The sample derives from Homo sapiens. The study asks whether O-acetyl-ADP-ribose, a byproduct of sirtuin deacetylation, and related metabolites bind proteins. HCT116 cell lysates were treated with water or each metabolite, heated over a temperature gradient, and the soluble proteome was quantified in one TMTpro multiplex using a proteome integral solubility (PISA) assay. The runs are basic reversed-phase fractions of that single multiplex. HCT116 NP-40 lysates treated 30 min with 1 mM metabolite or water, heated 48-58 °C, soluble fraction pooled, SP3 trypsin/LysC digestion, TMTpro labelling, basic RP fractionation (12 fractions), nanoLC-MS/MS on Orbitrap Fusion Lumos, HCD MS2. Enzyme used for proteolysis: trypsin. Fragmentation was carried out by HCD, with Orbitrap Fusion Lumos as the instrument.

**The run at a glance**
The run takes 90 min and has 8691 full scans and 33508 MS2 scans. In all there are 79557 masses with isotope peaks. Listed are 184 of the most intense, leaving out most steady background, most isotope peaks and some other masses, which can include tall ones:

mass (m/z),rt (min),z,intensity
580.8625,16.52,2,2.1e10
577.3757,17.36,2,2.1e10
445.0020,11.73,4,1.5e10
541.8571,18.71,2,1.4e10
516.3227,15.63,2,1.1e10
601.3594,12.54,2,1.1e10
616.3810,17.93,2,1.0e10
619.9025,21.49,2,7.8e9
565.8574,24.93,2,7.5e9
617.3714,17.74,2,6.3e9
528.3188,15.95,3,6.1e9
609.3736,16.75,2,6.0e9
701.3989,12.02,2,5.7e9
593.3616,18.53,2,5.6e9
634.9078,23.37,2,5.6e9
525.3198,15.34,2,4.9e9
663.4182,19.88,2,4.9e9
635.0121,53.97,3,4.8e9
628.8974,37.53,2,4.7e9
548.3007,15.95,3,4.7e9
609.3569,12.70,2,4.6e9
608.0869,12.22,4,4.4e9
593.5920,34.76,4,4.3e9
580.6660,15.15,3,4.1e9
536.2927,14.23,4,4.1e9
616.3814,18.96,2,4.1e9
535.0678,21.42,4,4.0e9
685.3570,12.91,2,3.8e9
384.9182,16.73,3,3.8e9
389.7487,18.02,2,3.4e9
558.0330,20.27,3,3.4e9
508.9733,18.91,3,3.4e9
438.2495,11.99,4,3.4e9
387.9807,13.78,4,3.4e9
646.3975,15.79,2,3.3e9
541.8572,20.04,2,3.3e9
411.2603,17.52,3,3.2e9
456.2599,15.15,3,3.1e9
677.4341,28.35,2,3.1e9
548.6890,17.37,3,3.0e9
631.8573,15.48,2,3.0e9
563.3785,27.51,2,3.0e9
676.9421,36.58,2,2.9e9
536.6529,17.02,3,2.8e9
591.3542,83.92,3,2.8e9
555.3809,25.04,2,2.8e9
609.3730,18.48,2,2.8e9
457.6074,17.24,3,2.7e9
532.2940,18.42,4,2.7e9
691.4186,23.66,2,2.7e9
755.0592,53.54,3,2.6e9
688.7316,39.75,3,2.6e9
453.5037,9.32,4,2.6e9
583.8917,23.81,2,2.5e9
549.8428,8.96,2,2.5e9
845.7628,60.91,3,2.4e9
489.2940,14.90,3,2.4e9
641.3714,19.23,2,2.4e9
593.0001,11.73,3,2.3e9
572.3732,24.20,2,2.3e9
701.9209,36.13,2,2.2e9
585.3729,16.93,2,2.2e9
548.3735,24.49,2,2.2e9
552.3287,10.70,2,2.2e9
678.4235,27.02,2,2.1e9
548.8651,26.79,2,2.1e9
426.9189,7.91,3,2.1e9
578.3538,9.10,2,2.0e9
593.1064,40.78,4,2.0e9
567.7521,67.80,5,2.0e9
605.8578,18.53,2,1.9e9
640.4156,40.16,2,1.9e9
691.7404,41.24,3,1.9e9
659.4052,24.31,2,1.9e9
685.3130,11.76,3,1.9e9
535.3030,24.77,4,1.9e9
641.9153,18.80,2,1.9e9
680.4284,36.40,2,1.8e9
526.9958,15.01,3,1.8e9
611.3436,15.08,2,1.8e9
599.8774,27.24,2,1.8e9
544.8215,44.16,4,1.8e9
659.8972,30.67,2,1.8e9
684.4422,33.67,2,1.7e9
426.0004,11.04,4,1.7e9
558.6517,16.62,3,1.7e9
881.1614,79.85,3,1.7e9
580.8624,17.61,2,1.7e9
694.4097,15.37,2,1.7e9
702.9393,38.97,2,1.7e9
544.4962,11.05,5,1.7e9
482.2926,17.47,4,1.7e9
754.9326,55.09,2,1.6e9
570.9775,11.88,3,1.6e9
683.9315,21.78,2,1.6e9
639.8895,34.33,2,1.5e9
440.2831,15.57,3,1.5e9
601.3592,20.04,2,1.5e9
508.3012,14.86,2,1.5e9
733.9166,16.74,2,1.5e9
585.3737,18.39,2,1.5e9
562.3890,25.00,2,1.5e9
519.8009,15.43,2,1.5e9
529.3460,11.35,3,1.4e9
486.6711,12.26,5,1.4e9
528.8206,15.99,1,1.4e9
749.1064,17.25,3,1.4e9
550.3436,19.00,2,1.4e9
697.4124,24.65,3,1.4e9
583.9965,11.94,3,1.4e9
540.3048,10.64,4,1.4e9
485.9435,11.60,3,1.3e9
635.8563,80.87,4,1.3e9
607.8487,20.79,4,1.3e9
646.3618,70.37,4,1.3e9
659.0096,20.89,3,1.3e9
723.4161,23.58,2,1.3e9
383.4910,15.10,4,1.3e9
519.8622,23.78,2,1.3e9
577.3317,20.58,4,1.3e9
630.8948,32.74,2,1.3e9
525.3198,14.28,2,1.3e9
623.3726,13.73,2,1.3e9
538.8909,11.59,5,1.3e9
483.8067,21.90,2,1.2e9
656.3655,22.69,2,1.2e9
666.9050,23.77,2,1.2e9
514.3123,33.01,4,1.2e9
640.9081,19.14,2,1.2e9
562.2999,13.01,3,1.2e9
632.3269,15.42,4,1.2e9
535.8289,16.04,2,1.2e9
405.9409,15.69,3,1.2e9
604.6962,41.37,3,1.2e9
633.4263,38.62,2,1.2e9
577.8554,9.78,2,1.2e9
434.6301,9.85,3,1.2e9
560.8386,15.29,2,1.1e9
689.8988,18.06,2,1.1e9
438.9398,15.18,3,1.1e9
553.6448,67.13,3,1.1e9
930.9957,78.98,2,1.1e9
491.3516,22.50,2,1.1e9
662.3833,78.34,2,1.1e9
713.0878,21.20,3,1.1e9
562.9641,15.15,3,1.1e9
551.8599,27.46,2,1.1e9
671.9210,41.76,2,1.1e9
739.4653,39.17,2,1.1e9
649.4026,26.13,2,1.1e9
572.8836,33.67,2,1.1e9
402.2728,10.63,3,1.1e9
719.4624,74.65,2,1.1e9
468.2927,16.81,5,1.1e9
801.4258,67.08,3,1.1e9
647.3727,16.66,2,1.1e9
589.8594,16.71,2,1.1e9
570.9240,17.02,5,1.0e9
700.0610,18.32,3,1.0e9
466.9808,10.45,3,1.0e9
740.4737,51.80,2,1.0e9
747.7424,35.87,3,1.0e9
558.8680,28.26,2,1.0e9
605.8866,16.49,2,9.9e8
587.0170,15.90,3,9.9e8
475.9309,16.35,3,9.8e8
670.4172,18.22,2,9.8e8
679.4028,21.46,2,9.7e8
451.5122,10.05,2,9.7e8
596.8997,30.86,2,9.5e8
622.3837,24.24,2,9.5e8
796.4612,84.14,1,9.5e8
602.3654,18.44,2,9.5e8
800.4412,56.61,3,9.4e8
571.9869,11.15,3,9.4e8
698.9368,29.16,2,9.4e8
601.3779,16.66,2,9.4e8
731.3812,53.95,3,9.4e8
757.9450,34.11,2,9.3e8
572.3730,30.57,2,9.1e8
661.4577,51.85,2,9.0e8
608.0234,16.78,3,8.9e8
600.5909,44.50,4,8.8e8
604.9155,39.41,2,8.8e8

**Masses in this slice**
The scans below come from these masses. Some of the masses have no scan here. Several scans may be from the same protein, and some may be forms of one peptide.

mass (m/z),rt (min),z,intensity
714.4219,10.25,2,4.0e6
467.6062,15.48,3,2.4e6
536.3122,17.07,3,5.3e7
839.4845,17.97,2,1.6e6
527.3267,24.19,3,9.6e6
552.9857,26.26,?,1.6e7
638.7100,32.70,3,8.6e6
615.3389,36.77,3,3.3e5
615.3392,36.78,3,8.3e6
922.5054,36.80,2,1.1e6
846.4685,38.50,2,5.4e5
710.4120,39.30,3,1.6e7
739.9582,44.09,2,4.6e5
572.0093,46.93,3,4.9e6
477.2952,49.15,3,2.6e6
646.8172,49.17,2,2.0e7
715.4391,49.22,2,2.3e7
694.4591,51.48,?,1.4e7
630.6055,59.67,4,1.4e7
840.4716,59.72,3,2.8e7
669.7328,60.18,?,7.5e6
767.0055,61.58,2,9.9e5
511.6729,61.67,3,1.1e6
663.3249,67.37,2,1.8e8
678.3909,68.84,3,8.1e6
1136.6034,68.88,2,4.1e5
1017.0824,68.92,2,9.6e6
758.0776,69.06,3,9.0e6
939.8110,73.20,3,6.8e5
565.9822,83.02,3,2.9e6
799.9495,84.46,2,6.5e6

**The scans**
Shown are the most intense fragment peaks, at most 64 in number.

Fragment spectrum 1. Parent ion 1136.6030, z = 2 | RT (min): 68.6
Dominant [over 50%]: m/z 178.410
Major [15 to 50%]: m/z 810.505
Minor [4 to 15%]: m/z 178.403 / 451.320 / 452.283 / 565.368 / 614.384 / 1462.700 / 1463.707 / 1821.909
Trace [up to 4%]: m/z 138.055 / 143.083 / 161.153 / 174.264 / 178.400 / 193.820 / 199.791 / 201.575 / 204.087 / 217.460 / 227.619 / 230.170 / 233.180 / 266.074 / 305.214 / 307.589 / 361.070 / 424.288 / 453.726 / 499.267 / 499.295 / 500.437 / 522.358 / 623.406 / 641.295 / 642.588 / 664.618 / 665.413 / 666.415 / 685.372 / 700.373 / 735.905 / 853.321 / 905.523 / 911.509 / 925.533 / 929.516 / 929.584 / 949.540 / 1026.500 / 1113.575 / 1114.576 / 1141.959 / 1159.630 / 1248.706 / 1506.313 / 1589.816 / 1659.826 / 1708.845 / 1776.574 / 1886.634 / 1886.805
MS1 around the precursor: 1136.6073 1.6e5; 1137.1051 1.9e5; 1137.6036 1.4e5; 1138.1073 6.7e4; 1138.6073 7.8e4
Fragment assignments: y1+ +K[TMTpro] 451.320 | y2+ +Y 614.384 | y4+ +PV 810.505 | y5+ +D 925.533 | y7+ +FS 1159.630 | b1+ +[TMTpro]-F 452.283 | b2+ +I 565.368 | b3+ +T 666.415 | b6+ +SSA 911.509 | b8+ +SD 1113.575 | b11+ +FSD 1462.700 | a1+ 424.288 | cleaved tag 305.214 | b8+ isotope 1114.576 | b11+ isotope 1463.707
Best match: [TMTpro]-FITSSASDFSDPVYK[TMTpro]
Conf.: secure, 99%
Other possibilities: nothing close
Source protein: 3'-5' exoribonuclease 1 (ERI1, Q8IV48)

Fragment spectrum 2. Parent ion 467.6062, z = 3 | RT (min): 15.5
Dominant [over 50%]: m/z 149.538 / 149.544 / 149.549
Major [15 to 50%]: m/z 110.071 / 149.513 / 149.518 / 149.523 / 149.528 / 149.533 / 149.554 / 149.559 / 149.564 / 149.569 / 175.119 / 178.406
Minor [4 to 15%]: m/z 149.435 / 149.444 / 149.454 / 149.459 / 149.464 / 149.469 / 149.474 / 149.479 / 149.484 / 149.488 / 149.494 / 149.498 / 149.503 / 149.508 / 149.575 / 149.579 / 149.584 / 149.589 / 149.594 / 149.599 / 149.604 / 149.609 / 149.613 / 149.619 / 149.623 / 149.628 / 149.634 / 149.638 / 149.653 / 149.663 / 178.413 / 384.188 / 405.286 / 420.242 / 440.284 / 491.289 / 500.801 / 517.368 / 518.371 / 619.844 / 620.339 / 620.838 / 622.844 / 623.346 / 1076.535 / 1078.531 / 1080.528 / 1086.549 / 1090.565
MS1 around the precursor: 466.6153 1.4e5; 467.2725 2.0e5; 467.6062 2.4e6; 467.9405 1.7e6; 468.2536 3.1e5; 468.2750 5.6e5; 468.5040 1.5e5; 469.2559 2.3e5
Fragment assignments: -
Best match: unidentified

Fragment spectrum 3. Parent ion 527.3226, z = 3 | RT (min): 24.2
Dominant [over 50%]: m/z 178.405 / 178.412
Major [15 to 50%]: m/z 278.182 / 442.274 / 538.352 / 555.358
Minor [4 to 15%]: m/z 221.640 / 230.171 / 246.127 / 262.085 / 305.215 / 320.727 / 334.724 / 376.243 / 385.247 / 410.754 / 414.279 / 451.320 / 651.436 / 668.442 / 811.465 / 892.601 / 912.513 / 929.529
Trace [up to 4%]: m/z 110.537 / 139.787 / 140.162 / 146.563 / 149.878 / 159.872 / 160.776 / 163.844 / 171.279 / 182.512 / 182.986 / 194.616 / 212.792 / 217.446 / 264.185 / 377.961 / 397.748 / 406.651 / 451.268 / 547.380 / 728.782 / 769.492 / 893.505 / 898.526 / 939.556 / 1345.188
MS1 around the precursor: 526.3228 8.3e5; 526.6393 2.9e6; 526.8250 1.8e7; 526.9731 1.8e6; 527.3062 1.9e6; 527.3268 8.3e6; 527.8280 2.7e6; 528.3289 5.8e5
Fragment assignments: y1+ +K[TMTpro] 451.320 | y2+ +S 538.352 | y3+ +I 651.436 | y4+ +C[Carbamidomethyl] 811.465 | y5+ +T 912.513 | b1+ +[TMTpro]-H 442.274 | b1++ 221.640 | b2+ +L 555.358 | b2++ 278.182 | b3+ +I 668.442 | b3++ 334.724 | b4+ +T 769.492 | b4++ 385.247 | b5+ +C[Carbamidomethyl] 929.529 | b4-H2O++ 376.243 | a1+ 414.279 | internal-TC[Carbamidomethyl] 262.085 | cleaved tag 305.215
Best match: [TMTpro]-HLITC[Carbamidomethyl]ISK[TMTpro]
Conf.: secure, 99%
Other possibilities: nothing close
Source protein: Connector enhancer of kinase suppressor of ras 1 (CNKSR1, Q969H4)

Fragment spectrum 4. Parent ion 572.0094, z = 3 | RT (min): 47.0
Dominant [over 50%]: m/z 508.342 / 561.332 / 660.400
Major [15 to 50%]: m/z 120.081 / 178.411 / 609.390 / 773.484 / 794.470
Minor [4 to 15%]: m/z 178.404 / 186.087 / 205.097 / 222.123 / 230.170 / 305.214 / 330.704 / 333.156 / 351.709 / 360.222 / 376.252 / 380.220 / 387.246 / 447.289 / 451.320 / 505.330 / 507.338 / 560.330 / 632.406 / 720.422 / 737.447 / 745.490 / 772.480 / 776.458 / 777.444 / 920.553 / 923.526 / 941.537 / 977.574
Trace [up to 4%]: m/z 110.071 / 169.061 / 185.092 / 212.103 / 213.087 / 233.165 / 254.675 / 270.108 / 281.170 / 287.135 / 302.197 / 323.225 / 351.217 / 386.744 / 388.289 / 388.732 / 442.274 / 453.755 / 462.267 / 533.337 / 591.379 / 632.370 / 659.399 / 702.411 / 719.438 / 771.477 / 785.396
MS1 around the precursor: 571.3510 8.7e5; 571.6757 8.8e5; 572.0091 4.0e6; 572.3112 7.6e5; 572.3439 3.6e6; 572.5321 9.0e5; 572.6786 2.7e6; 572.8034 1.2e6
Fragment assignments: y1+ +K[TMTpro] 451.320 | y2+ +G 508.342 | y2++ 254.675 | y3+ +T 609.390 | y4+ +Q 737.447 | y5+ +G 794.470 | y6+ +F 941.537 | b1+ +[TMTpro]-A 376.252 | b2+ +A 447.289 | b3+ +N 561.332 | b4+ +V 660.400 | b5+ +I 773.484 | b6+ +F 920.553 | b7+ +G 977.574 | y3-H2O+ 591.379 | y4-H2O+ 719.438 | y4-NH3+ 720.422 | y4-H2O++ 360.222 | y5-H2O+ 776.458 | y5-NH3+ 777.444 | y5-H2O++ 388.732 | y6-H2O+ 923.526 | y6-H2O++ 462.267 | a3+ 533.337 | a4+ 632.406 | a5+ 745.490 | internal-AN 186.087 | internal-FG 205.097 | internal-GQT 287.135 | internal-FGQ 333.156 | imm. F 120.081 | cleaved tag 305.214
Best match: [TMTpro]-AANVIFGQTGK[TMTpro]
Conf.: secure, 99%
Other possibilities: nothing close
Source protein: KIF-binding protein (KIFBP, Q96EK5)

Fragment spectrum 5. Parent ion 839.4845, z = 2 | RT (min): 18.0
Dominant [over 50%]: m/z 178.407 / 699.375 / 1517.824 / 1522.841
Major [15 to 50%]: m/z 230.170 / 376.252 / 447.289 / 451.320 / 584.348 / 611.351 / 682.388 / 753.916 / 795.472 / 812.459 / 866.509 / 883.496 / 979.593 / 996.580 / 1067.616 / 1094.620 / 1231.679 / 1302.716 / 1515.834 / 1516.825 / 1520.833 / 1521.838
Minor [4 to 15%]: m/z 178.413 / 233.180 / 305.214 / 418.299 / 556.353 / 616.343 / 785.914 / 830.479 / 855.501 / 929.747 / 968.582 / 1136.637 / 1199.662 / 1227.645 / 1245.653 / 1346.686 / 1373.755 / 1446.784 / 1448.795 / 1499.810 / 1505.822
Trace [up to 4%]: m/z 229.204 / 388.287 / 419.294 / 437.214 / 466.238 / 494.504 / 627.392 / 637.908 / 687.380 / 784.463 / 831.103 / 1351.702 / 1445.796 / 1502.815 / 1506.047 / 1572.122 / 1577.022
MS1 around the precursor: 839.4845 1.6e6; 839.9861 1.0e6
Fragment assignments: y1+ +K[TMTpro] 451.320 | y2+ +C[Carbamidomethyl] 611.351 | y3+ +A 682.388 | y4+ +L 795.472 | y5+ +A 866.509 | y6+ +L 979.593 | y7+ +D 1094.620 | y8+ +H 1231.679 | y8++ 616.343 | y9+ +A 1302.716 | b1+ +[TMTpro]-A 376.252 | b2+ +A 447.289 | b3+ +H 584.348 | b4+ +D 699.375 | b5+ +L 812.459 | b6+ +A 883.496 | b7+ +L 996.580 | b8+ +A 1067.616 | b9+ +C[Carbamidomethyl] 1227.645 | a2+ 419.294 | a3+ 556.353 | a5+ 784.463 | a6+ 855.501 | a7+ 968.582 | p-H2O++ 830.479 | internal-AHDL 437.214 | cleaved tag 305.214
Best match: [TMTpro]-AAHDLALAC[Carbamidomethyl]K[TMTpro]
Conf.: secure, 99%
Other possibilities: nothing close
Source protein: Hsc70-interacting protein (ST13, P50502) (or a close relative)

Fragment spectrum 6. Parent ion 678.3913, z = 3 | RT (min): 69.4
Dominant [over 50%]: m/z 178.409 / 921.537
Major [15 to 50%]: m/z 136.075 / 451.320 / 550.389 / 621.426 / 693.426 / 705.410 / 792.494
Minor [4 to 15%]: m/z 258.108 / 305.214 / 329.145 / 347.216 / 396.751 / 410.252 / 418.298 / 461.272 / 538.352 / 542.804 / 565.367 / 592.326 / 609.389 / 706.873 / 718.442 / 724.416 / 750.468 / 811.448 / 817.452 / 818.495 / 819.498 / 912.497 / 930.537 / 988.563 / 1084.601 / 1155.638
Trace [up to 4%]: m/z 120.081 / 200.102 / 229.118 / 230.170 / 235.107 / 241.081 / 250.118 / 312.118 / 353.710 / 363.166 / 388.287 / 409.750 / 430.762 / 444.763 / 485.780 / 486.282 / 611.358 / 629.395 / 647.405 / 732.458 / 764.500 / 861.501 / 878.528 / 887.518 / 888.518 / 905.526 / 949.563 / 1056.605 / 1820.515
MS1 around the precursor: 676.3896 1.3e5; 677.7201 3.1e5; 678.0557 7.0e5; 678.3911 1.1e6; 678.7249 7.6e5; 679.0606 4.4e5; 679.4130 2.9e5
Fragment assignments: y1+ +K[TMTpro] 451.320 | y2+ +V 550.389 | y3+ +A 621.426 | y4+ +E 750.468 | y5+ +Q 878.528 | y6+ +A 949.563 | b1+ +[TMTpro]-L 418.298 | b2+ +F 565.367 | b3+ +Q 693.426 | b4+ +V 792.494 | b5+ +E 921.537 | b6+ +Y 1084.601 | b7+ +A 1155.638 | y4-H2O+ 732.458 | y5-NH3+ 861.501 | y5-H2O++ 430.762 | a4+ 764.500 | a6+ 1056.605 | internal-AQ 200.102 | internal-VE 229.118 | internal-YA 235.107 | internal-QE 258.108 | internal-AQE 329.145 | internal-YAQ 363.166 | imm. F 120.081 | imm. Y 136.075 | cleaved tag 305.214
Best match: [TMTpro]-LFQVEYAQEAVK[TMTpro]
Conf.: secure, 99%
Other possibilities: nothing close
Source protein: Proteasome subunit alpha type-7 (PSMA7, O14818) (or a close relative)

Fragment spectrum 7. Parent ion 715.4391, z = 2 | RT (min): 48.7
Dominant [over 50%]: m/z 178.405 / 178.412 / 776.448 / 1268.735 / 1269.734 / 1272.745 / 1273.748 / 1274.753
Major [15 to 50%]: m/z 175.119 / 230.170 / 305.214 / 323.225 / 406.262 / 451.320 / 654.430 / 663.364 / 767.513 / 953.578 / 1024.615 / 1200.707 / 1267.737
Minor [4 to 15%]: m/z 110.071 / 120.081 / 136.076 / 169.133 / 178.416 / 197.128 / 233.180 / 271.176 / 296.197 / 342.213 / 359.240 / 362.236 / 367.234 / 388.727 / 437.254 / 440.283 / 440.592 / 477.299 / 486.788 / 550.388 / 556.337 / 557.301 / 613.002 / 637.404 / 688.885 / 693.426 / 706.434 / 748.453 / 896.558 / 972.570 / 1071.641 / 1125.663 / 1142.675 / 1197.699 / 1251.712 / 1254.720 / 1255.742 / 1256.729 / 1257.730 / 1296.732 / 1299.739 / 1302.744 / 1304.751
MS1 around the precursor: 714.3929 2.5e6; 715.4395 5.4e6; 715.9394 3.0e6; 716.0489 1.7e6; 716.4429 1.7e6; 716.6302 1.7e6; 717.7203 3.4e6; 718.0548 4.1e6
Fragment assignments: y1+ +R 175.119 | y3+ +AI 359.240 | y6+ +PVV 654.430 | y7+ +I 767.513 | y8+ +E 896.558 | y9+ +G 953.578 | y10+ +A 1024.615 | b1+ +[TMTpro]-T 406.262 | b2+ +A 477.299 | b4+ +GE 663.364 | b5+ +I 776.448 | b7+ +PV 972.570 | b8+ +V 1071.641 | b9+ +A 1142.675 | y2-NH3+ 271.176 | y3-NH3+ 342.213 | y6-NH3+ 637.404 | a5+ 748.453 | p-H2O++ 706.434 | internal-PVV 296.197 | internal-PVVA 367.234 | cleaved tag 305.214
Best match: [TMTpro]-TAGEIPVVAIR
Conf.: secure, 99%
Other possibilities: nothing close
Source protein: Protein disulfide-isomerase A3 (PDIA3, P30101)

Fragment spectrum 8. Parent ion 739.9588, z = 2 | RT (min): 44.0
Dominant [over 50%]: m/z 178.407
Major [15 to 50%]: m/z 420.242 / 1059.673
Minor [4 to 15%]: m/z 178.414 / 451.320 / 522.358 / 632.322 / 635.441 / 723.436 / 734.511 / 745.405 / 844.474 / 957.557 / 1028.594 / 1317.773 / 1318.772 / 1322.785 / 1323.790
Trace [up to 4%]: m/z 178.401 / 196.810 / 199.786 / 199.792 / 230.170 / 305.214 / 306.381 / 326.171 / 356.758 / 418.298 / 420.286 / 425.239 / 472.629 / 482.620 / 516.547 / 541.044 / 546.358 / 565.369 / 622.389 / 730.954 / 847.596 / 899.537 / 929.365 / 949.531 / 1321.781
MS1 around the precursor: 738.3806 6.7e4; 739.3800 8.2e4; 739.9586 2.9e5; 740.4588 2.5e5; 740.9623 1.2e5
Fragment assignments: y1+ +K[TMTpro] 451.320 | y2+ +A 522.358 | y3+ +I 635.441 | y4+ +V 734.511 | y5+ +I 847.596 | y7+ +PN[Deamidated] 1059.673 | b1+ +[TMTpro]-D 420.242 | b3+ +PN[Deamidated] 632.322 | b4+ +I 745.405 | b5+ +V 844.474 | b6+ +I 957.557 | b7+ +A 1028.594 | p-H2O++ 730.954 | internal-PN[Deamidated]I 326.171 | internal-PN[Deamidated]IV 425.239 | cleaved tag 305.214
Best match: [TMTpro]-DPN[Deamidated]IVIAK[TMTpro]
Conf.: probable, 95%
Other possibilities: nothing close
Source protein: Protein disulfide-isomerase A3 (PDIA3, P30101)

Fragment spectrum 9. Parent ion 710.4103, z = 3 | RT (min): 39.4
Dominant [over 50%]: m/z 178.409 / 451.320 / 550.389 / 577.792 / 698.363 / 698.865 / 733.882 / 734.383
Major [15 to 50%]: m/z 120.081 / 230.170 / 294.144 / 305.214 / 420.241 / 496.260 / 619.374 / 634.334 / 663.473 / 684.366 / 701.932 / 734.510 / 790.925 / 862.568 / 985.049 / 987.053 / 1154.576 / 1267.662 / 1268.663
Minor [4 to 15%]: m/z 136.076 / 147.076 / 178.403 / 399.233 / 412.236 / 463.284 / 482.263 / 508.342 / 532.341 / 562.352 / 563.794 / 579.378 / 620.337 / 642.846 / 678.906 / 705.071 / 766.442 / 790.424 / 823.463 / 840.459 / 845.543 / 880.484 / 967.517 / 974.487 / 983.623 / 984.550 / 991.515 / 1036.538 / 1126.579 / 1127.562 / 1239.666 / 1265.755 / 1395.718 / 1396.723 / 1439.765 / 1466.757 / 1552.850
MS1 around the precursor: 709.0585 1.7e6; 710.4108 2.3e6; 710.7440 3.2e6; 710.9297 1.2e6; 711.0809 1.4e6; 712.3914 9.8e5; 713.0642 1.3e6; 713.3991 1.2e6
Fragment assignments: y1+ +K[TMTpro] 451.320 | y2+ +V 550.389 | y3+ +I 663.473 | y4+ +A 734.510 | y5+ +Q 862.568 | b1+ +[TMTpro]-D 420.241 | b6+ 991.515 | b6++ 496.260 | b7+ +Y 1154.576 | b7++ 577.792 | b8+ +I 1267.662 | b8++ 634.334 | b9+ +Q 1395.718 | b9++ 698.363 | b10+ +A 1466.757 | b10++ 733.882 | b11++ +I 790.424 | y5-NH3+ 845.543 | b6-NH3+ 974.487 | a7+ 1126.579 | a8+ 1239.666 | imm. Y 136.076 | cleaved tag 305.214 | b9++ isotope 698.865 | b10++ isotope 734.383 | b11++ isotope 790.925 | b8+ isotope 1268.663 | b9+ isotope 1396.723
Best match: [TMTpro]-DRENTAYIQAIVK[TMTpro]
Conf.: secure, 99%
Other possibilities: nothing close
Source protein: Probable ATP-dependent RNA helicase DHX40 (DHX40, Q8IX18)

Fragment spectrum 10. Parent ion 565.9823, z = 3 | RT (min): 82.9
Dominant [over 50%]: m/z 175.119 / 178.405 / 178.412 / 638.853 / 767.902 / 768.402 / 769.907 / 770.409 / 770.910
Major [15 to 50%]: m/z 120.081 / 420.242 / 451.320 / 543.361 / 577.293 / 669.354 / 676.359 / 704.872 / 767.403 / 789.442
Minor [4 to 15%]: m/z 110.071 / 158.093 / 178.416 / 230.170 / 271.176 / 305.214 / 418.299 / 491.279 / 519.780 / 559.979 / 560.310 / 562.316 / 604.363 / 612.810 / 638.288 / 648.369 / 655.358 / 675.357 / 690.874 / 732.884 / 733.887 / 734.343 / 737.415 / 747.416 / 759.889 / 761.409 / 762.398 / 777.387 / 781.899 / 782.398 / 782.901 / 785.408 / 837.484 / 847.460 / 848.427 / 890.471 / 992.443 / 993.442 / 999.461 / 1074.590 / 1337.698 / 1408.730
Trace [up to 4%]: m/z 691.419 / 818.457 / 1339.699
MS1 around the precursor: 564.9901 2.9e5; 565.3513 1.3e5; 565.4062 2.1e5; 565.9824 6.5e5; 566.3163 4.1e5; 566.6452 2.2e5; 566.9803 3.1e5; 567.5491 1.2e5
Fragment assignments: y1+ +R 175.119 | y5+ 543.361 | y12++ 638.853 | b1+ +[TMTpro]-D 420.242 | b2+ +A 491.279 | b3+ +A 562.316 | b4+ +N 676.359 | b5+ +L 789.442 | b10+ 1337.698 | b11+ +A 1408.730 | y1-NH3+ 158.093 | y2-NH3+ 271.176 | y7-NH3+ 777.387 | y8-NH3+ 890.471 | a4+ 648.369 | p-H2O+++ 559.979 | p-NH3+++ 560.310 | cleaved tag 305.214
Best match: [TMTpro]-DAANLLNDALAIR with a sodium ion in place of a proton (+21.982 Da) (unlocalised)
Conf.: probable, 90%
Other possibilities: nothing close
Source protein: Kinesin light chain 1 (KLC1, Q07866)

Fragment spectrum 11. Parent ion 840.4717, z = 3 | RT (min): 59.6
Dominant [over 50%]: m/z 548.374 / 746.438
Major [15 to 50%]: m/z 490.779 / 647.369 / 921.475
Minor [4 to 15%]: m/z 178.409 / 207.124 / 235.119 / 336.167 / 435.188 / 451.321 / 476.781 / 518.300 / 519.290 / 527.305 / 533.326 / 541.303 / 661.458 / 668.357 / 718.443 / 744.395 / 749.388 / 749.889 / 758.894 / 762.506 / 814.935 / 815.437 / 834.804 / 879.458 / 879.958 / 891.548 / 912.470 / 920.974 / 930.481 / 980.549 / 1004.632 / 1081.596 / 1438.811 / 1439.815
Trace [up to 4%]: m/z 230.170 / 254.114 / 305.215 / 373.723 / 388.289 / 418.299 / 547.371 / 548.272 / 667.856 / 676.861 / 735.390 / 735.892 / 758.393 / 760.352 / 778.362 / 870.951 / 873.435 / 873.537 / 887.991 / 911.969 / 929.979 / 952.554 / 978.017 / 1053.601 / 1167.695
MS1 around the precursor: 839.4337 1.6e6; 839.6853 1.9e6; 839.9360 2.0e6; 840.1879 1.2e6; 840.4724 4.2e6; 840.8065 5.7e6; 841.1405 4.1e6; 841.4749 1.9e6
Fragment assignments: y1+ +K[TMTpro] 451.321 | y2+ +P 548.374 | y3+ +L 661.458 | y4+ +T 762.506 | y5+ +E 891.548 | y6+ +I 1004.632 | y7+ +Y 1167.695 | y10+ +PSS 1438.811 | b1+ +[TMTpro]-L 418.299 | b2+ +D 533.326 | b3+ +N 647.369 | b4+ +V 746.438 | b6+ +PH 980.549 | b6++ 490.779 | b7+ +T 1081.596 | b7++ 541.303 | b10++ +PSS 676.861 | b11++ +Y 758.393 | b12++ +I 814.935 | b13++ +E 879.458 | b14++ +T 929.979 | y5-H2O+ 873.537 | b10-H2O++ 667.856 | b11-H2O++ 749.388 | b13-NH3++ 870.951 | b14-H2O++ 920.974 | b14-NH3++ 921.475 | b15-NH3++ 978.017 | a4+ 718.443 | a6+ 952.554 | a7+ 1053.601 | p-NH3+++ 834.804 | internal-PH-CO 207.124 | internal-PH 235.119 | internal-PHT 336.167 | internal-PSSY 435.188 | internal-PSSYI 548.272 | cleaved tag 305.215 | b10-H2O++ isotope 668.357 | b11-H2O++ isotope 749.889 | b11++ isotope 758.894 | b12++ isotope 815.437 | b13++ isotope 879.958 | y10+ isotope 1439.815
Best match: [TMTpro]-LDNVPHTPSSYIETLPK[TMTpro]
Conf.: secure, 99%
Other possibilities: nothing close
Source protein: Nucleosome assembly protein 1-like 4 (NAP1L4, Q99733)

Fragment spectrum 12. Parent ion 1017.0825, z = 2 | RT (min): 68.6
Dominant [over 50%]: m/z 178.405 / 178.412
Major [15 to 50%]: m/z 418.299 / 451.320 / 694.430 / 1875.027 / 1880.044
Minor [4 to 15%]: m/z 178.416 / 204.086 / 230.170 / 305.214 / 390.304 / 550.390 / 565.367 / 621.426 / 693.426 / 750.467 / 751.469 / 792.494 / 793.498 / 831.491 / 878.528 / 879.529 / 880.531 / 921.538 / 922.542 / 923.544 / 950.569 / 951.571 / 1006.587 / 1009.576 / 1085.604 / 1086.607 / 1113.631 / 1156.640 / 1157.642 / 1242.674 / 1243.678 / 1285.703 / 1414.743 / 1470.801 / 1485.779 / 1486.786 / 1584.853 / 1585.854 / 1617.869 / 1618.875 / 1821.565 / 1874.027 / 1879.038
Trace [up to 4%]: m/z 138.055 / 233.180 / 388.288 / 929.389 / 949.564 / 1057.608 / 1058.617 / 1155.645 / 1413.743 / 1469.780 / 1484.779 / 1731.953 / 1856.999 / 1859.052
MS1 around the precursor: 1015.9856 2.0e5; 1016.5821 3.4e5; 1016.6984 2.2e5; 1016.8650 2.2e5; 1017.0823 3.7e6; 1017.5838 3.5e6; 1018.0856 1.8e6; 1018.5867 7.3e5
The same neutral mass as scan 6, at another charge. Shared peaks include scan 6's b5+, b7+, y1+, y2+, y3+, y4+, y5+ and y6+.
Fragment assignments: y1+ +K[TMTpro] 451.320 | y2+ +V 550.390 | y3+ +A 621.426 | y4+ +E 750.467 | y5+ +Q 878.528 | y6+ +A 949.564 | b1+ +[TMTpro]-L 418.299 | b2+ +F 565.367 | b3+ +Q 693.426 | b4+ +V 792.494 | b5+ +E 921.538 | b7+ +YA 1155.645 | a1+ 390.304 | cleaved tag 305.214
Best match: [TMTpro]-LFQVEYAQEAVK[TMTpro]
Conf.: secure, 99%
Other possibilities: nothing close
Source protein: Proteasome subunit alpha type-7 (PSMA7, O14818) (or a close relative)

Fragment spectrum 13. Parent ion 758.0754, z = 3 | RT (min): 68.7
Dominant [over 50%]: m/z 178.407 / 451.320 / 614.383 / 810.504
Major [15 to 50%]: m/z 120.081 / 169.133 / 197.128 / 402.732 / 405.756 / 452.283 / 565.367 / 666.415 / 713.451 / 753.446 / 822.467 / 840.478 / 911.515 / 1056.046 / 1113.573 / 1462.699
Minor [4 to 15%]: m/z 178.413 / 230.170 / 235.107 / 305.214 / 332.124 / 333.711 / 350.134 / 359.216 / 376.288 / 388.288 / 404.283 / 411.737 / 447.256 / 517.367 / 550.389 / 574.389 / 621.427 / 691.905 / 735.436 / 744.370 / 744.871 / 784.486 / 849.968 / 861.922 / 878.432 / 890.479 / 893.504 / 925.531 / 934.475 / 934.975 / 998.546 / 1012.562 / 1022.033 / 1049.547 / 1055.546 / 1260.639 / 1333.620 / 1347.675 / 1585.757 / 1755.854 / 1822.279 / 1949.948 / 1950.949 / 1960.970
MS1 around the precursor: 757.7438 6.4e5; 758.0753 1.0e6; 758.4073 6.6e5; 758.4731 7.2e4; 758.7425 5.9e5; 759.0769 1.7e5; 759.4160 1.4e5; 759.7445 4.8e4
The same neutral mass as scan 1, at another charge and at about the same time. The peaks in common include that scan's b3+, b6+, b8+, b11+, y1+, y2+, y4+ and y5+.
Fragment assignments: y1+ +K[TMTpro] 451.320 | y2+ +Y 614.383 | y3+ +V 713.451 | y4+ +P 810.504 | y4++ 405.756 | y5+ +D 925.531 | y6+ +S 1012.562 | b1+ +[TMTpro]-F 452.283 | b2+ +I 565.367 | b3+ +T 666.415 | b4+ +S 753.446 | b5+ +S 840.478 | b6+ +A 911.515 | b7+ +S 998.546 | b8+ +D 1113.573 | b9+ +F 1260.639 | b10+ +S 1347.675 | b11+ +D 1462.699 | b4-H2O+ 735.436 | b5-H2O+ 822.467 | b6-H2O+ 893.504 | internal-PV-CO 169.133 | internal-PV 197.128 | internal-FS 235.107 | internal-SDF-H2O 332.124 | internal-SDF 350.134 | imm. F 120.081 | cleaved tag 305.214
Best match: [TMTpro]-FITSSASDFSDPVYK[TMTpro]
Conf.: secure, 99%
Other possibilities: nothing close
Source protein: 3'-5' exoribonuclease 1 (ERI1, Q8IV48)

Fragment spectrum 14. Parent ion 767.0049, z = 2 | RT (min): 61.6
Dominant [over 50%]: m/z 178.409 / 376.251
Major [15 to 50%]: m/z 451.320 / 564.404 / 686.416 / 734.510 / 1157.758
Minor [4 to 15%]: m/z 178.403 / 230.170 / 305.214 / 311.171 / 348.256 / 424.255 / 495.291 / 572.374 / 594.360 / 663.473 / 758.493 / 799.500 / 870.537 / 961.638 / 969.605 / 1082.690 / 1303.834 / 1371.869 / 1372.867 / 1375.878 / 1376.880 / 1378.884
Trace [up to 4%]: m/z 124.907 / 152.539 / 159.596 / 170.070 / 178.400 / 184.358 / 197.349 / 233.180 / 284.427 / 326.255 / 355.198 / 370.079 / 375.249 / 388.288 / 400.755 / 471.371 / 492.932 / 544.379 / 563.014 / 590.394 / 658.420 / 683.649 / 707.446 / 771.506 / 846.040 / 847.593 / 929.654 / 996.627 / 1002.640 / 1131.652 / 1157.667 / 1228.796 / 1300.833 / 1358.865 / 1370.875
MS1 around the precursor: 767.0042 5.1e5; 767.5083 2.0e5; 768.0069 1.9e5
Fragment assignments: y1+ +K[TMTpro] 451.320 | y2+ +I 564.404 | y3+ +V 663.473 | y4+ +A 734.510 | y5+ +I 847.593 | y6+ +N 961.638 | y8+ +PV 1157.758 | b1+ +[TMTpro]-A 376.251 | b3+ +PV 572.374 | b4+ +N 686.416 | b5+ +I 799.500 | b6+ +A 870.537 | b7+ +V 969.605 | b8+ +I 1082.690 | a1+ 348.256 | a3+ 544.379 | a4+ 658.420 | a5+ 771.506 | p-NH3++ 758.493 | internal-PVN 311.171 | internal-PVNI 424.255 | internal-PVNIA 495.291 | internal-PVNIAV 594.360 | cleaved tag 305.214
Best match: [TMTpro]-APVNIAVIK[TMTpro]
Conf.: secure, 99%
Other possibilities: nothing close
Source protein: Diphosphomevalonate decarboxylase (MVD, P53602)

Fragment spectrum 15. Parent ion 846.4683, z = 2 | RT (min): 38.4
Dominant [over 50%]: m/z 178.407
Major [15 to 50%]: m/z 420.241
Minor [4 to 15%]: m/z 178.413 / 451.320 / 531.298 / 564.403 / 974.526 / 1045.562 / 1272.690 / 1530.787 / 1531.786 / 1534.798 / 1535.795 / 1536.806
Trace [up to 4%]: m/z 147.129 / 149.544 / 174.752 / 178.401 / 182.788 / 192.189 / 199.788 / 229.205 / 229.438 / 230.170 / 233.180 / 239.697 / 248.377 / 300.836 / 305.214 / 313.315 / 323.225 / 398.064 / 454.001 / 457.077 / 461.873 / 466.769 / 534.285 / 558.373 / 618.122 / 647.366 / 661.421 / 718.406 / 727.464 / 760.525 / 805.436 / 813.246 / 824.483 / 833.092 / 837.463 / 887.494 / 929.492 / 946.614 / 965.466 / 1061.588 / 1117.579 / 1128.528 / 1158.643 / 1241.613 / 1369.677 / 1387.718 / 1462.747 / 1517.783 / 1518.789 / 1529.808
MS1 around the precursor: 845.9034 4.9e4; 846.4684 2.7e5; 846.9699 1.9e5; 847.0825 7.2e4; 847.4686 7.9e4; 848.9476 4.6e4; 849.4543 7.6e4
Fragment assignments: y1+ +K[TMTpro] 451.320 | y2+ +L 564.403 | y3+ +Y 727.464 | y4+ +C[Carbamidomethyl] 887.494 | y5+ +S 974.526 | y6+ +A 1045.562 | y7+ +L 1158.643 | y8+ +N 1272.690 | b1+ +[TMTpro]-N[Deamidated] 420.241 | b2+ +N 534.285 | b3+ +L 647.366 | b4+ +A 718.406 | b5+ +S 805.436 | b6+ +C[Carbamidomethyl] 965.466 | b7+ +Y 1128.528 | b8+ +L 1241.613 | p-H2O++ 837.463 | cleaved tag 305.214
Best match: [TMTpro]-N[Deamidated]NLASC[Carbamidomethyl]YLK[TMTpro]
Conf.: secure, 99%
Other possibilities: nothing close
Source protein: Kinesin light chain 1 (KLC1, Q07866) (or a close relative)

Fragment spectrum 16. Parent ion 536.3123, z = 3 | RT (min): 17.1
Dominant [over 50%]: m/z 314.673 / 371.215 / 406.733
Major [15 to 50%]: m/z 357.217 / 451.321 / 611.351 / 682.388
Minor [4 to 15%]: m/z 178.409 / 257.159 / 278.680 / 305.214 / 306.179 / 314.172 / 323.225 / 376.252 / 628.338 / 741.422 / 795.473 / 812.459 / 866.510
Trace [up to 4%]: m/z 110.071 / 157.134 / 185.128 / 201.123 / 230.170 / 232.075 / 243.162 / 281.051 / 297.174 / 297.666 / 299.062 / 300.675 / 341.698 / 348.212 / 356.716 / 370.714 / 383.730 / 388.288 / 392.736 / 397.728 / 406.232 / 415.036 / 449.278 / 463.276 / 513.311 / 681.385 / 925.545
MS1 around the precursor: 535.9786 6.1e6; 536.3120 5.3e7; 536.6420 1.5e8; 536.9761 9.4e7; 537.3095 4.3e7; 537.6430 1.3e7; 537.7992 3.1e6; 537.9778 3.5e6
Compared with scan 5, this peptide measures about 71.04 Da lighter. The peaks in common include scan 5's b1+, y1+, y2+, y3+, y4+ and y5+. Shifted by that mass: scan 5's b3+ to 513.311 (b2+ here), b4+ to 628.338 (b3+ here), b5+ to 741.422 (b4+ here), b6+ to 812.459 (b5+ here), b7+ to 925.545 (b6+ here).
Fragment assignments: y1+ +K[TMTpro] 451.321 | y2+ +C[Carbamidomethyl] 611.351 | y2++ 306.179 | y3+ +A 682.388 | y3++ 341.698 | y4+ +L 795.473 | y5+ +A 866.510 | b1+ +[TMTpro]-A 376.252 | b2+ +H 513.311 | b2++ 257.159 | b3+ +D 628.338 | b3++ 314.673 | b4+ +L 741.422 | b4++ 371.215 | b5+ +A 812.459 | b5++ 406.733 | b6+ +L 925.545 | b6++ 463.276 | y2-NH3++ 297.666 | b5-H2O++ 397.728 | internal-LA-CO 157.134 | internal-LA 185.128 | internal-AC[Carbamidomethyl] 232.075 | imm. H 110.071 | cleaved tag 305.214
Best match: [TMTpro]-AHDLALAC[Carbamidomethyl]K[TMTpro]
Conf.: secure, 99%
Other possibilities: nothing close
Source protein: Hsc70-interacting protein (ST13, P50502) (or a close relative)

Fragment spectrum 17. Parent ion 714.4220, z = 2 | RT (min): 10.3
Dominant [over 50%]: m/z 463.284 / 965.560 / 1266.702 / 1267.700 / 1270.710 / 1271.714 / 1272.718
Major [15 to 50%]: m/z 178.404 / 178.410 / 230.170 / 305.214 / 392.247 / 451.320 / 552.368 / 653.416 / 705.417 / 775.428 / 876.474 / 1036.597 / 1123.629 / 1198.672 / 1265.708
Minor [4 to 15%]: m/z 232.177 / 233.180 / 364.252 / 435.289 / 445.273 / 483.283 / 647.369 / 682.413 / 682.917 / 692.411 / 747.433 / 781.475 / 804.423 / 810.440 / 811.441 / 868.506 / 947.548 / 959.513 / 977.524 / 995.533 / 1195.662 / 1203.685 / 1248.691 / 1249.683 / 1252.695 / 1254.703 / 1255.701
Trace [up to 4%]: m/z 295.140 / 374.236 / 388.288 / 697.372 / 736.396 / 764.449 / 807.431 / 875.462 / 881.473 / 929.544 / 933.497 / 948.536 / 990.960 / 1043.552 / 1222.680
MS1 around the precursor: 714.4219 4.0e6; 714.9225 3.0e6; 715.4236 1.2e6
Fragment assignments: y1+ +K[TMTpro] 451.320 | y2+ +T 552.368 | y3+ +T 653.416 | y4+ +Q 781.475 | y5+ +S 868.506 | y6+ +P 965.560 | y6++ 483.283 | y7+ +A 1036.597 | b1+ +[TMTpro]-S 392.247 | b2+ +A 463.284 | b4+ +PS 647.369 | b5+ +Q 775.428 | b6+ +T 876.474 | b7+ +T 977.524 | y4-NH3+ 764.449 | y6-H2O+ 947.548 | y6-NH3+ 948.536 | b2-H2O+ 445.273 | b7-H2O+ 959.513 | a1+ 364.252 | a2+ 435.289 | a5+ 747.433 | p-H2O++ 705.417 | cleaved tag 305.214
Best match: [TMTpro]-SAPSQTTK[TMTpro]
Conf.: secure, 99%
Other possibilities: nothing close
Source protein: E3 ubiquitin-protein ligase Praja-1 (PJA1, Q8NG27)

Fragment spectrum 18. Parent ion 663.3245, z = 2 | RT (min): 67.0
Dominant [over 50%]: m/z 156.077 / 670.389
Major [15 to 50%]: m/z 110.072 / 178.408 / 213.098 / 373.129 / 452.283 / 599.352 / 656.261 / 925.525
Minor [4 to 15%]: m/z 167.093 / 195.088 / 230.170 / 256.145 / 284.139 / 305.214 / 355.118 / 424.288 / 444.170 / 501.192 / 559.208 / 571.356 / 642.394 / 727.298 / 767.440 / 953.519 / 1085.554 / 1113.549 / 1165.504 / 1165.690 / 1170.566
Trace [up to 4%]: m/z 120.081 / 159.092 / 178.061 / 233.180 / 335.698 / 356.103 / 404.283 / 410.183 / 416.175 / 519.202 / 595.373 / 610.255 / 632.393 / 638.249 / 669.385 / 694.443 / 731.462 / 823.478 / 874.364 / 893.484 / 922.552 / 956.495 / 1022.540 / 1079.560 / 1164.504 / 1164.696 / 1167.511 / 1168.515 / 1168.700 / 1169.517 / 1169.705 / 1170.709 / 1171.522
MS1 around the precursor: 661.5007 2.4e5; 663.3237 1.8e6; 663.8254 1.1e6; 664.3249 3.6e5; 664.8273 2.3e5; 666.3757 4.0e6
Fragment assignments: y1+ +H 156.077 | y2+ +G 213.098 | y3+ +C[Carbamidomethyl] 373.129 | y4+ +W 559.208 | y5+ +P 656.261 | y6+ +A 727.298 | y7+ +F 874.364 | b1+ +[TMTpro]-F 452.283 | b2+ +F 599.352 | b3+ +A 670.389 | b4+ +P 767.440 | b5+ +W 953.519 | b6+ +C[Carbamidomethyl] 1113.549 | b7+ +G 1170.566 | y2-H2O+ 195.088 | y3-H2O+ 355.118 | a1+ 424.288 | a2+ 571.356 | a3+ 642.394 | a5+ 925.525 | a6+ 1085.554 | internal-PW-CO 256.145 | internal-PW 284.139 | internal-PWC[Carbamidomethyl] 444.170 | internal-PWC[Carbamidomethyl]G 501.192 | imm. H 110.072 | imm. F 120.081 | imm. W 159.092 | cleaved tag 305.214
Best match: [TMTpro]-FFAPWC[Carbamidomethyl]GH
Conf.: secure, 99%
Other possibilities: nothing close
Source protein: Protein disulfide-isomerase A3 (PDIA3, P30101) (or a close relative)

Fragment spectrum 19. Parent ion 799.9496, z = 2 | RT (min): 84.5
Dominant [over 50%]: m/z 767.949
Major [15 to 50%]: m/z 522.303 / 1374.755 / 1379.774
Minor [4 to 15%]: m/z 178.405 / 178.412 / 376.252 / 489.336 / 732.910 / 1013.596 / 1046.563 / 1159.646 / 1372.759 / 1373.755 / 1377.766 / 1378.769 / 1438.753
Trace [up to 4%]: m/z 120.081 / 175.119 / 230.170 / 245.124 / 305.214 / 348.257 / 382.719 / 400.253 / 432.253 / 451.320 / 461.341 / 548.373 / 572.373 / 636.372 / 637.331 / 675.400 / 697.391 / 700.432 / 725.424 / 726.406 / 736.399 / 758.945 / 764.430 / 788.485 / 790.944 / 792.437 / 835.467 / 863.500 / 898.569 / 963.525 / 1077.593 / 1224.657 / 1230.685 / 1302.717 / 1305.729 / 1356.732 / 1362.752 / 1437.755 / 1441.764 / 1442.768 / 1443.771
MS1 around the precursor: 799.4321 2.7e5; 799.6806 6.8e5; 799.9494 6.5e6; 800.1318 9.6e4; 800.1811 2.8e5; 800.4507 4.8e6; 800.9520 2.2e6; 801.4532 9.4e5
Fragment assignments: y1+ +R 175.119 | y4+ +FLS 522.303 | y5+ +D 637.331 | y6+ +V 736.399 | y7+ +V 835.467 | y8+ +Q 963.525 | b1+ +[TMTpro]-A 376.252 | b2+ +L 489.336 | b3+ +M[Oxidation] 636.372 | b4+ +Q 764.430 | b5+ +V 863.500 | b7+ +VD 1077.593 | b8+ +F 1224.657 | y2-NH3+ 245.124 | y9-CH4SO+ 1046.563 | y10-CH4SO+ 1159.646 | b3-CH4SO+ 572.373 | b4-CH4SO+ 700.432 | b6-CH4SO+ 898.569 | b7-CH4SO+ 1013.596 | a1+ 348.257 | a2+ 461.341 | p-CH4SO++ 767.949 | p-H2O++ 790.944 | imm. F 120.081 | cleaved tag 305.214
Best match: [TMTpro]-ALM[Oxidation]QVVDFLSR
Conf.: secure, 99%
Other possibilities: nothing close
Source protein: NIF3-like protein 1 (NIF3L1, Q9GZT8)

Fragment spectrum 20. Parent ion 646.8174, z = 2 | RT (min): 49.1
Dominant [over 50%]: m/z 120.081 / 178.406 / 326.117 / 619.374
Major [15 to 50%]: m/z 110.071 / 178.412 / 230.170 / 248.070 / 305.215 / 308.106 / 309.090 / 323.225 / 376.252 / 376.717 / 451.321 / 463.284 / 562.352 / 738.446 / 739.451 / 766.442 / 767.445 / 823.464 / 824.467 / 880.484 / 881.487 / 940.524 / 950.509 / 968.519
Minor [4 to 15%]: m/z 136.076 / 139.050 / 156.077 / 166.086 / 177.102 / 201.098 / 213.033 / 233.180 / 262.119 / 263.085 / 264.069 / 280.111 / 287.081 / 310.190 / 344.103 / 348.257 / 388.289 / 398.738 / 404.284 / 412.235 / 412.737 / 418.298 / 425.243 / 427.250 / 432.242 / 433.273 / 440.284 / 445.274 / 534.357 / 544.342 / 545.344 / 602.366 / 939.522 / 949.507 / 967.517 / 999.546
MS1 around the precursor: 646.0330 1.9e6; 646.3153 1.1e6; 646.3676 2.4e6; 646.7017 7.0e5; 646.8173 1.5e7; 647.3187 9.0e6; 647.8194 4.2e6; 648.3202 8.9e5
Fragment assignments: -
Best match: no peptide assigned

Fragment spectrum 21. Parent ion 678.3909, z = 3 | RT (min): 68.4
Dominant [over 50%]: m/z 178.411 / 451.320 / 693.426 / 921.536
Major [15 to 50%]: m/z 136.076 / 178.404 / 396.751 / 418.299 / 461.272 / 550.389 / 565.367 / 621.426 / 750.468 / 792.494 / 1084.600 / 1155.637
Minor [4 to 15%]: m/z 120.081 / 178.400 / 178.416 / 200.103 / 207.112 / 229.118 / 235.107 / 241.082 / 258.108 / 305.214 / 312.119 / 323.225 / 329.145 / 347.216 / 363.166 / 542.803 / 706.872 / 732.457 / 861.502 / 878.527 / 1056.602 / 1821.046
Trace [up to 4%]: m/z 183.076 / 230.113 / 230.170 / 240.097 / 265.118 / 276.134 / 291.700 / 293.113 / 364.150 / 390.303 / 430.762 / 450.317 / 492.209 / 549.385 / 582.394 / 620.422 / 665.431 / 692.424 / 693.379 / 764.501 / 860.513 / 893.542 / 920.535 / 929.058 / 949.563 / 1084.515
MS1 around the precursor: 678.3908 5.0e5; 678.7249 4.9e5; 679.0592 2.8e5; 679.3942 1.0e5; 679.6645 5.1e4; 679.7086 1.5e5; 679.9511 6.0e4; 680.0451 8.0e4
Same neutral mass as scan 12, in a different charge state and at about the same time. The peaks in common include scan 12's b5+, b7+, y1+, y2+, y3+, y4+, y5+ and y6+.
Fragment assignments: y1+ +K[TMTpro] 451.320 | y2+ +V 550.389 | y3+ +A 621.426 | y4+ +E 750.468 | y5+ +Q 878.527 | y6+ +A 949.563 | b1+ +[TMTpro]-L 418.299 | b2+ +F 565.367 | b3+ +Q 693.426 | b4+ +V 792.494 | b5+ +E 921.536 | b6+ +Y 1084.600 | b7+ +A 1155.637 | y4-H2O+ 732.457 | y5-H2O+ 860.513 | y5-NH3+ 861.502 | y5-H2O++ 430.762 | a1+ 390.303 | a3+ 665.431 | a4+ 764.501 | a5+ 893.542 | a6+ 1056.602 | internal-AQ 200.103 | internal-YA-CO 207.112 | internal-VE 229.118 | internal-QE-CO 230.113 | internal-YA 235.107 | internal-QE-H2O 240.097 | internal-QE 258.108 | internal-EY-CO 265.118 | internal-FQ 276.134 | internal-EY 293.113 | internal-AQE 329.145 | internal-YAQ 363.166 | internal-EYA 364.150 | internal-EYAQ 492.209 | imm. F 120.081 | imm. Y 136.076 | cleaved tag 305.214
Best match: [TMTpro]-LFQVEYAQEAVK[TMTpro]
Conf.: secure, 99%
Other possibilities: nothing close
Source protein: Proteasome subunit alpha type-7 (PSMA7, O14818) (or a close relative)

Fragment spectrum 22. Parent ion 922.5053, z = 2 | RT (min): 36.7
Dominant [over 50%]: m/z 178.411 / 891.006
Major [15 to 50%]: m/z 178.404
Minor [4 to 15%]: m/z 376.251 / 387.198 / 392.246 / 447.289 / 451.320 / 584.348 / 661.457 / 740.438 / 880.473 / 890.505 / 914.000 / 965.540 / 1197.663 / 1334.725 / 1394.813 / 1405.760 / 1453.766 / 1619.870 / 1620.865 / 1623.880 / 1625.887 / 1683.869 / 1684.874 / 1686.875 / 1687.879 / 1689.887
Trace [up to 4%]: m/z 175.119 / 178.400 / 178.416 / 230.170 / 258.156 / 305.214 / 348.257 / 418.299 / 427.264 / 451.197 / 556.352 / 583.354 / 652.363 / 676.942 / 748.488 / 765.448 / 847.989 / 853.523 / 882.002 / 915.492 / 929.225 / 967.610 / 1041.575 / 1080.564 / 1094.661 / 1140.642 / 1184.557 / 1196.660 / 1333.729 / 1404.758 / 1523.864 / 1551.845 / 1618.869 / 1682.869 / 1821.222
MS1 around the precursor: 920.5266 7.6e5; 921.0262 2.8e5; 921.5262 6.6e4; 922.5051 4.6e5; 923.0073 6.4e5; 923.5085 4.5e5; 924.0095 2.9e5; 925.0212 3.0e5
Fragment assignments: y1+ +R 175.119 | y3+ +EM[Oxidation] 451.197 | b1+ +[TMTpro]-A 376.251 | b2+ +A 447.289 | b3+ +H 584.348 | b5+ +GV 740.438 | b6+ +L 853.523 | b8+ +LQ 1094.661 | b9++ +A 583.354 | y2-CH4SO+ 258.156 | y3-CH4SO+ 387.198 | y11-CH4SO+ 1196.660 | y12-CH4SO+ 1333.729 | y13-CH4SO+ 1404.758 | a1+ 348.257 | a3+ 556.352 | p-CH4SO++ 890.505 | cleaved tag 305.214 | y13-CH4SO+ isotope 1405.760
Best match: [TMTpro]-AAHGVLLQALDEM[Oxidation]R
Conf.: probable, 90%
Other possibilities: nothing close
Source protein: Immunity-related GTPase family Q protein (IRGQ, Q8WZA9)

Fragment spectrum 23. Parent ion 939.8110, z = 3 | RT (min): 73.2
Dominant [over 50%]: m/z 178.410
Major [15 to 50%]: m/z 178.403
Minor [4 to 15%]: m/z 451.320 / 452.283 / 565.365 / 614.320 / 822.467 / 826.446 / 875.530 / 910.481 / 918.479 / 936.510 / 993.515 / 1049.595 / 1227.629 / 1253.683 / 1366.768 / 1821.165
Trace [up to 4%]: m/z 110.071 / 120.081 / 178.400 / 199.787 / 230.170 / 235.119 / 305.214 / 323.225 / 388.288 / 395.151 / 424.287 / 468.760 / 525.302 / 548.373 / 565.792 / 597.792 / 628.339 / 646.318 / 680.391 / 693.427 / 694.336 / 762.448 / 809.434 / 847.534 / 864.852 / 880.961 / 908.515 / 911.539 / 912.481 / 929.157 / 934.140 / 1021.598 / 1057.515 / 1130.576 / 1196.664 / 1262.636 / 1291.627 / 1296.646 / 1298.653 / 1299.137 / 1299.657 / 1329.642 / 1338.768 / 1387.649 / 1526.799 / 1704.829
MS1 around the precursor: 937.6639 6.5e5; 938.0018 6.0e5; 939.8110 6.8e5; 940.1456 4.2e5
Fragment assignments: y1+ +K[TMTpro] 451.320 | y3+ +DN 680.391 | y4+ +E 809.434 | y5+ +T 910.481 | y6+ +M[Oxidation] 1057.515 | y7++ +H 597.792 | y8+ +P 1291.627 | y8++ 646.318 | b1+ +[TMTpro]-F 452.283 | b2+ +I 565.365 | b3+ +Q 693.427 | b4+ +E 822.467 | b5+ +N 936.510 | b6+ +I 1049.595 | b7+ +F 1196.664 | b8+ +G 1253.683 | b9+ +I 1366.768 | b10+ +C[Carbamidomethyl] 1526.799 | b12++ +PH 880.961 | y6-CH4SO+ 993.515 | y7-CH4SO+ 1130.576 | y7-CH4SO++ 565.792 | y8-CH4SO+ 1227.629 | y8-CH4SO++ 614.320 | y12-CH4SO+ 1704.829 | a1+ 424.287 | a5+ 908.515 | a6+ 1021.598 | a9+ 1338.768 | p-CH4SO+++ 918.479 | p-NH3+++ 934.140 | internal-C[Carbamidomethyl]PH 395.151 | imm. H 110.071 | imm. F 120.081 | cleaved tag 305.214
Best match: [TMTpro]-FIQENIFGIC[Carbamidomethyl]PHM[Oxidation]TEDNK[TMTpro]
Conf.: secure, 99%
Other possibilities: nothing close
Source protein: Protein disulfide-isomerase A3 (PDIA3, P30101)

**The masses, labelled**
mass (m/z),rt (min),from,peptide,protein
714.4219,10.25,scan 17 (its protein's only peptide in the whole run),[TMTpro]-SAPSQTTK[TMTpro],PJA1 (rests on one peptide)
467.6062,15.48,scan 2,unlabelled,-
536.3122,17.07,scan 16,[TMTpro]-AHDLALAC[Carbamidomethyl]K[TMTpro],ST13 (or a close relative)
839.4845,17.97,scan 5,[TMTpro]-AAHDLALAC[Carbamidomethyl]K[TMTpro],ST13 (or a close relative)
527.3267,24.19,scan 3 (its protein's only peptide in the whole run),[TMTpro]-HLITC[Carbamidomethyl]ISK[TMTpro],CNKSR1 (rests on one peptide)
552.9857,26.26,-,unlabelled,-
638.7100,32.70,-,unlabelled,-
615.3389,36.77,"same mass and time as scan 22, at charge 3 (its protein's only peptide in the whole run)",[TMTpro]-AAHGVLLQALDEM[Oxidation]R,IRGQ (rests on one peptide)
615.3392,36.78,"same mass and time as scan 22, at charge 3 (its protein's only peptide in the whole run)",[TMTpro]-AAHGVLLQALDEM[Oxidation]R,IRGQ (rests on one peptide)
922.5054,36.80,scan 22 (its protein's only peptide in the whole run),[TMTpro]-AAHGVLLQALDEM[Oxidation]R,IRGQ (rests on one peptide)
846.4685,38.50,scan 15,[TMTpro]-N[Deamidated]NLASC[Carbamidomethyl]YLK[TMTpro],KLC1 (or a close relative)
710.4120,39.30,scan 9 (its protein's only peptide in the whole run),[TMTpro]-DRENTAYIQAIVK[TMTpro],DHX40 (rests on one peptide)
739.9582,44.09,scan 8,[TMTpro]-DPN[Deamidated]IVIAK[TMTpro],PDIA3
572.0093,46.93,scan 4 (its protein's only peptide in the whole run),[TMTpro]-AANVIFGQTGK[TMTpro],KIFBP (rests on one peptide)
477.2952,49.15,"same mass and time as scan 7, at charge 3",[TMTpro]-TAGEIPVVAIR,PDIA3
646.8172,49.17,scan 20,unlabelled,-
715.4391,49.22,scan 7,[TMTpro]-TAGEIPVVAIR,PDIA3
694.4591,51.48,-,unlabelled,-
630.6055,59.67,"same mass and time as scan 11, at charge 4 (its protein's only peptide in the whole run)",[TMTpro]-LDNVPHTPSSYIETLPK[TMTpro],NAP1L4 (rests on one peptide)
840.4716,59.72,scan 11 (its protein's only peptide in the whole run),[TMTpro]-LDNVPHTPSSYIETLPK[TMTpro],NAP1L4 (rests on one peptide)
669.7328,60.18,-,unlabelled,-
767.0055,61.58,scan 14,[TMTpro]-APVNIAVIK[TMTpro],MVD
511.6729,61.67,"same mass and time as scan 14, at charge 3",[TMTpro]-APVNIAVIK[TMTpro],MVD
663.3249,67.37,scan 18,[TMTpro]-FFAPWC[Carbamidomethyl]GH,PDIA3 (or a close relative)
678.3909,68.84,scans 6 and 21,[TMTpro]-LFQVEYAQEAVK[TMTpro],PSMA7 (or a close relative)
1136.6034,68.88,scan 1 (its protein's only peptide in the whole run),[TMTpro]-FITSSASDFSDPVYK[TMTpro],ERI1 (rests on one peptide)
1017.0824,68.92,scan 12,[TMTpro]-LFQVEYAQEAVK[TMTpro],PSMA7 (or a close relative)
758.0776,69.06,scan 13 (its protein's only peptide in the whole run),[TMTpro]-FITSSASDFSDPVYK[TMTpro],ERI1 (rests on one peptide)
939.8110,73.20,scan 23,[TMTpro]-FIQENIFGIC[Carbamidomethyl]PHM[Oxidation]TEDNK[TMTpro],PDIA3
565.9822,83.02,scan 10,[TMTpro]-DAANLLNDALAIR + a sodium ion in place of a proton (+21.982 Da) (site open),KLC1
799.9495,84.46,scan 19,[TMTpro]-ALM[Oxidation]QVVDFLSR,NIF3L1

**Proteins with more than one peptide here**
- Scans 5 and 16: 2 peptides of Hsc70-interacting protein (ST13, P50502). These scans cover residues 201-210 of its 369 residues. Each could also come from a close relative.
- Scans 7, 8, 18 and 23: 4 peptides of Protein disulfide-isomerase A3 (PDIA3, P30101). These scans cover residues 52-59, 235-252, 319-329 and 426-433 of its 505 residues. 1 of the peptides could also come from a close relative.
- Scans 10 and 15: 2 peptides of Kinesin light chain 1 (KLC1, Q07866). These scans cover residues 273-285 and 385-393 of its 573 residues. 1 of the peptides could also come from a close relative.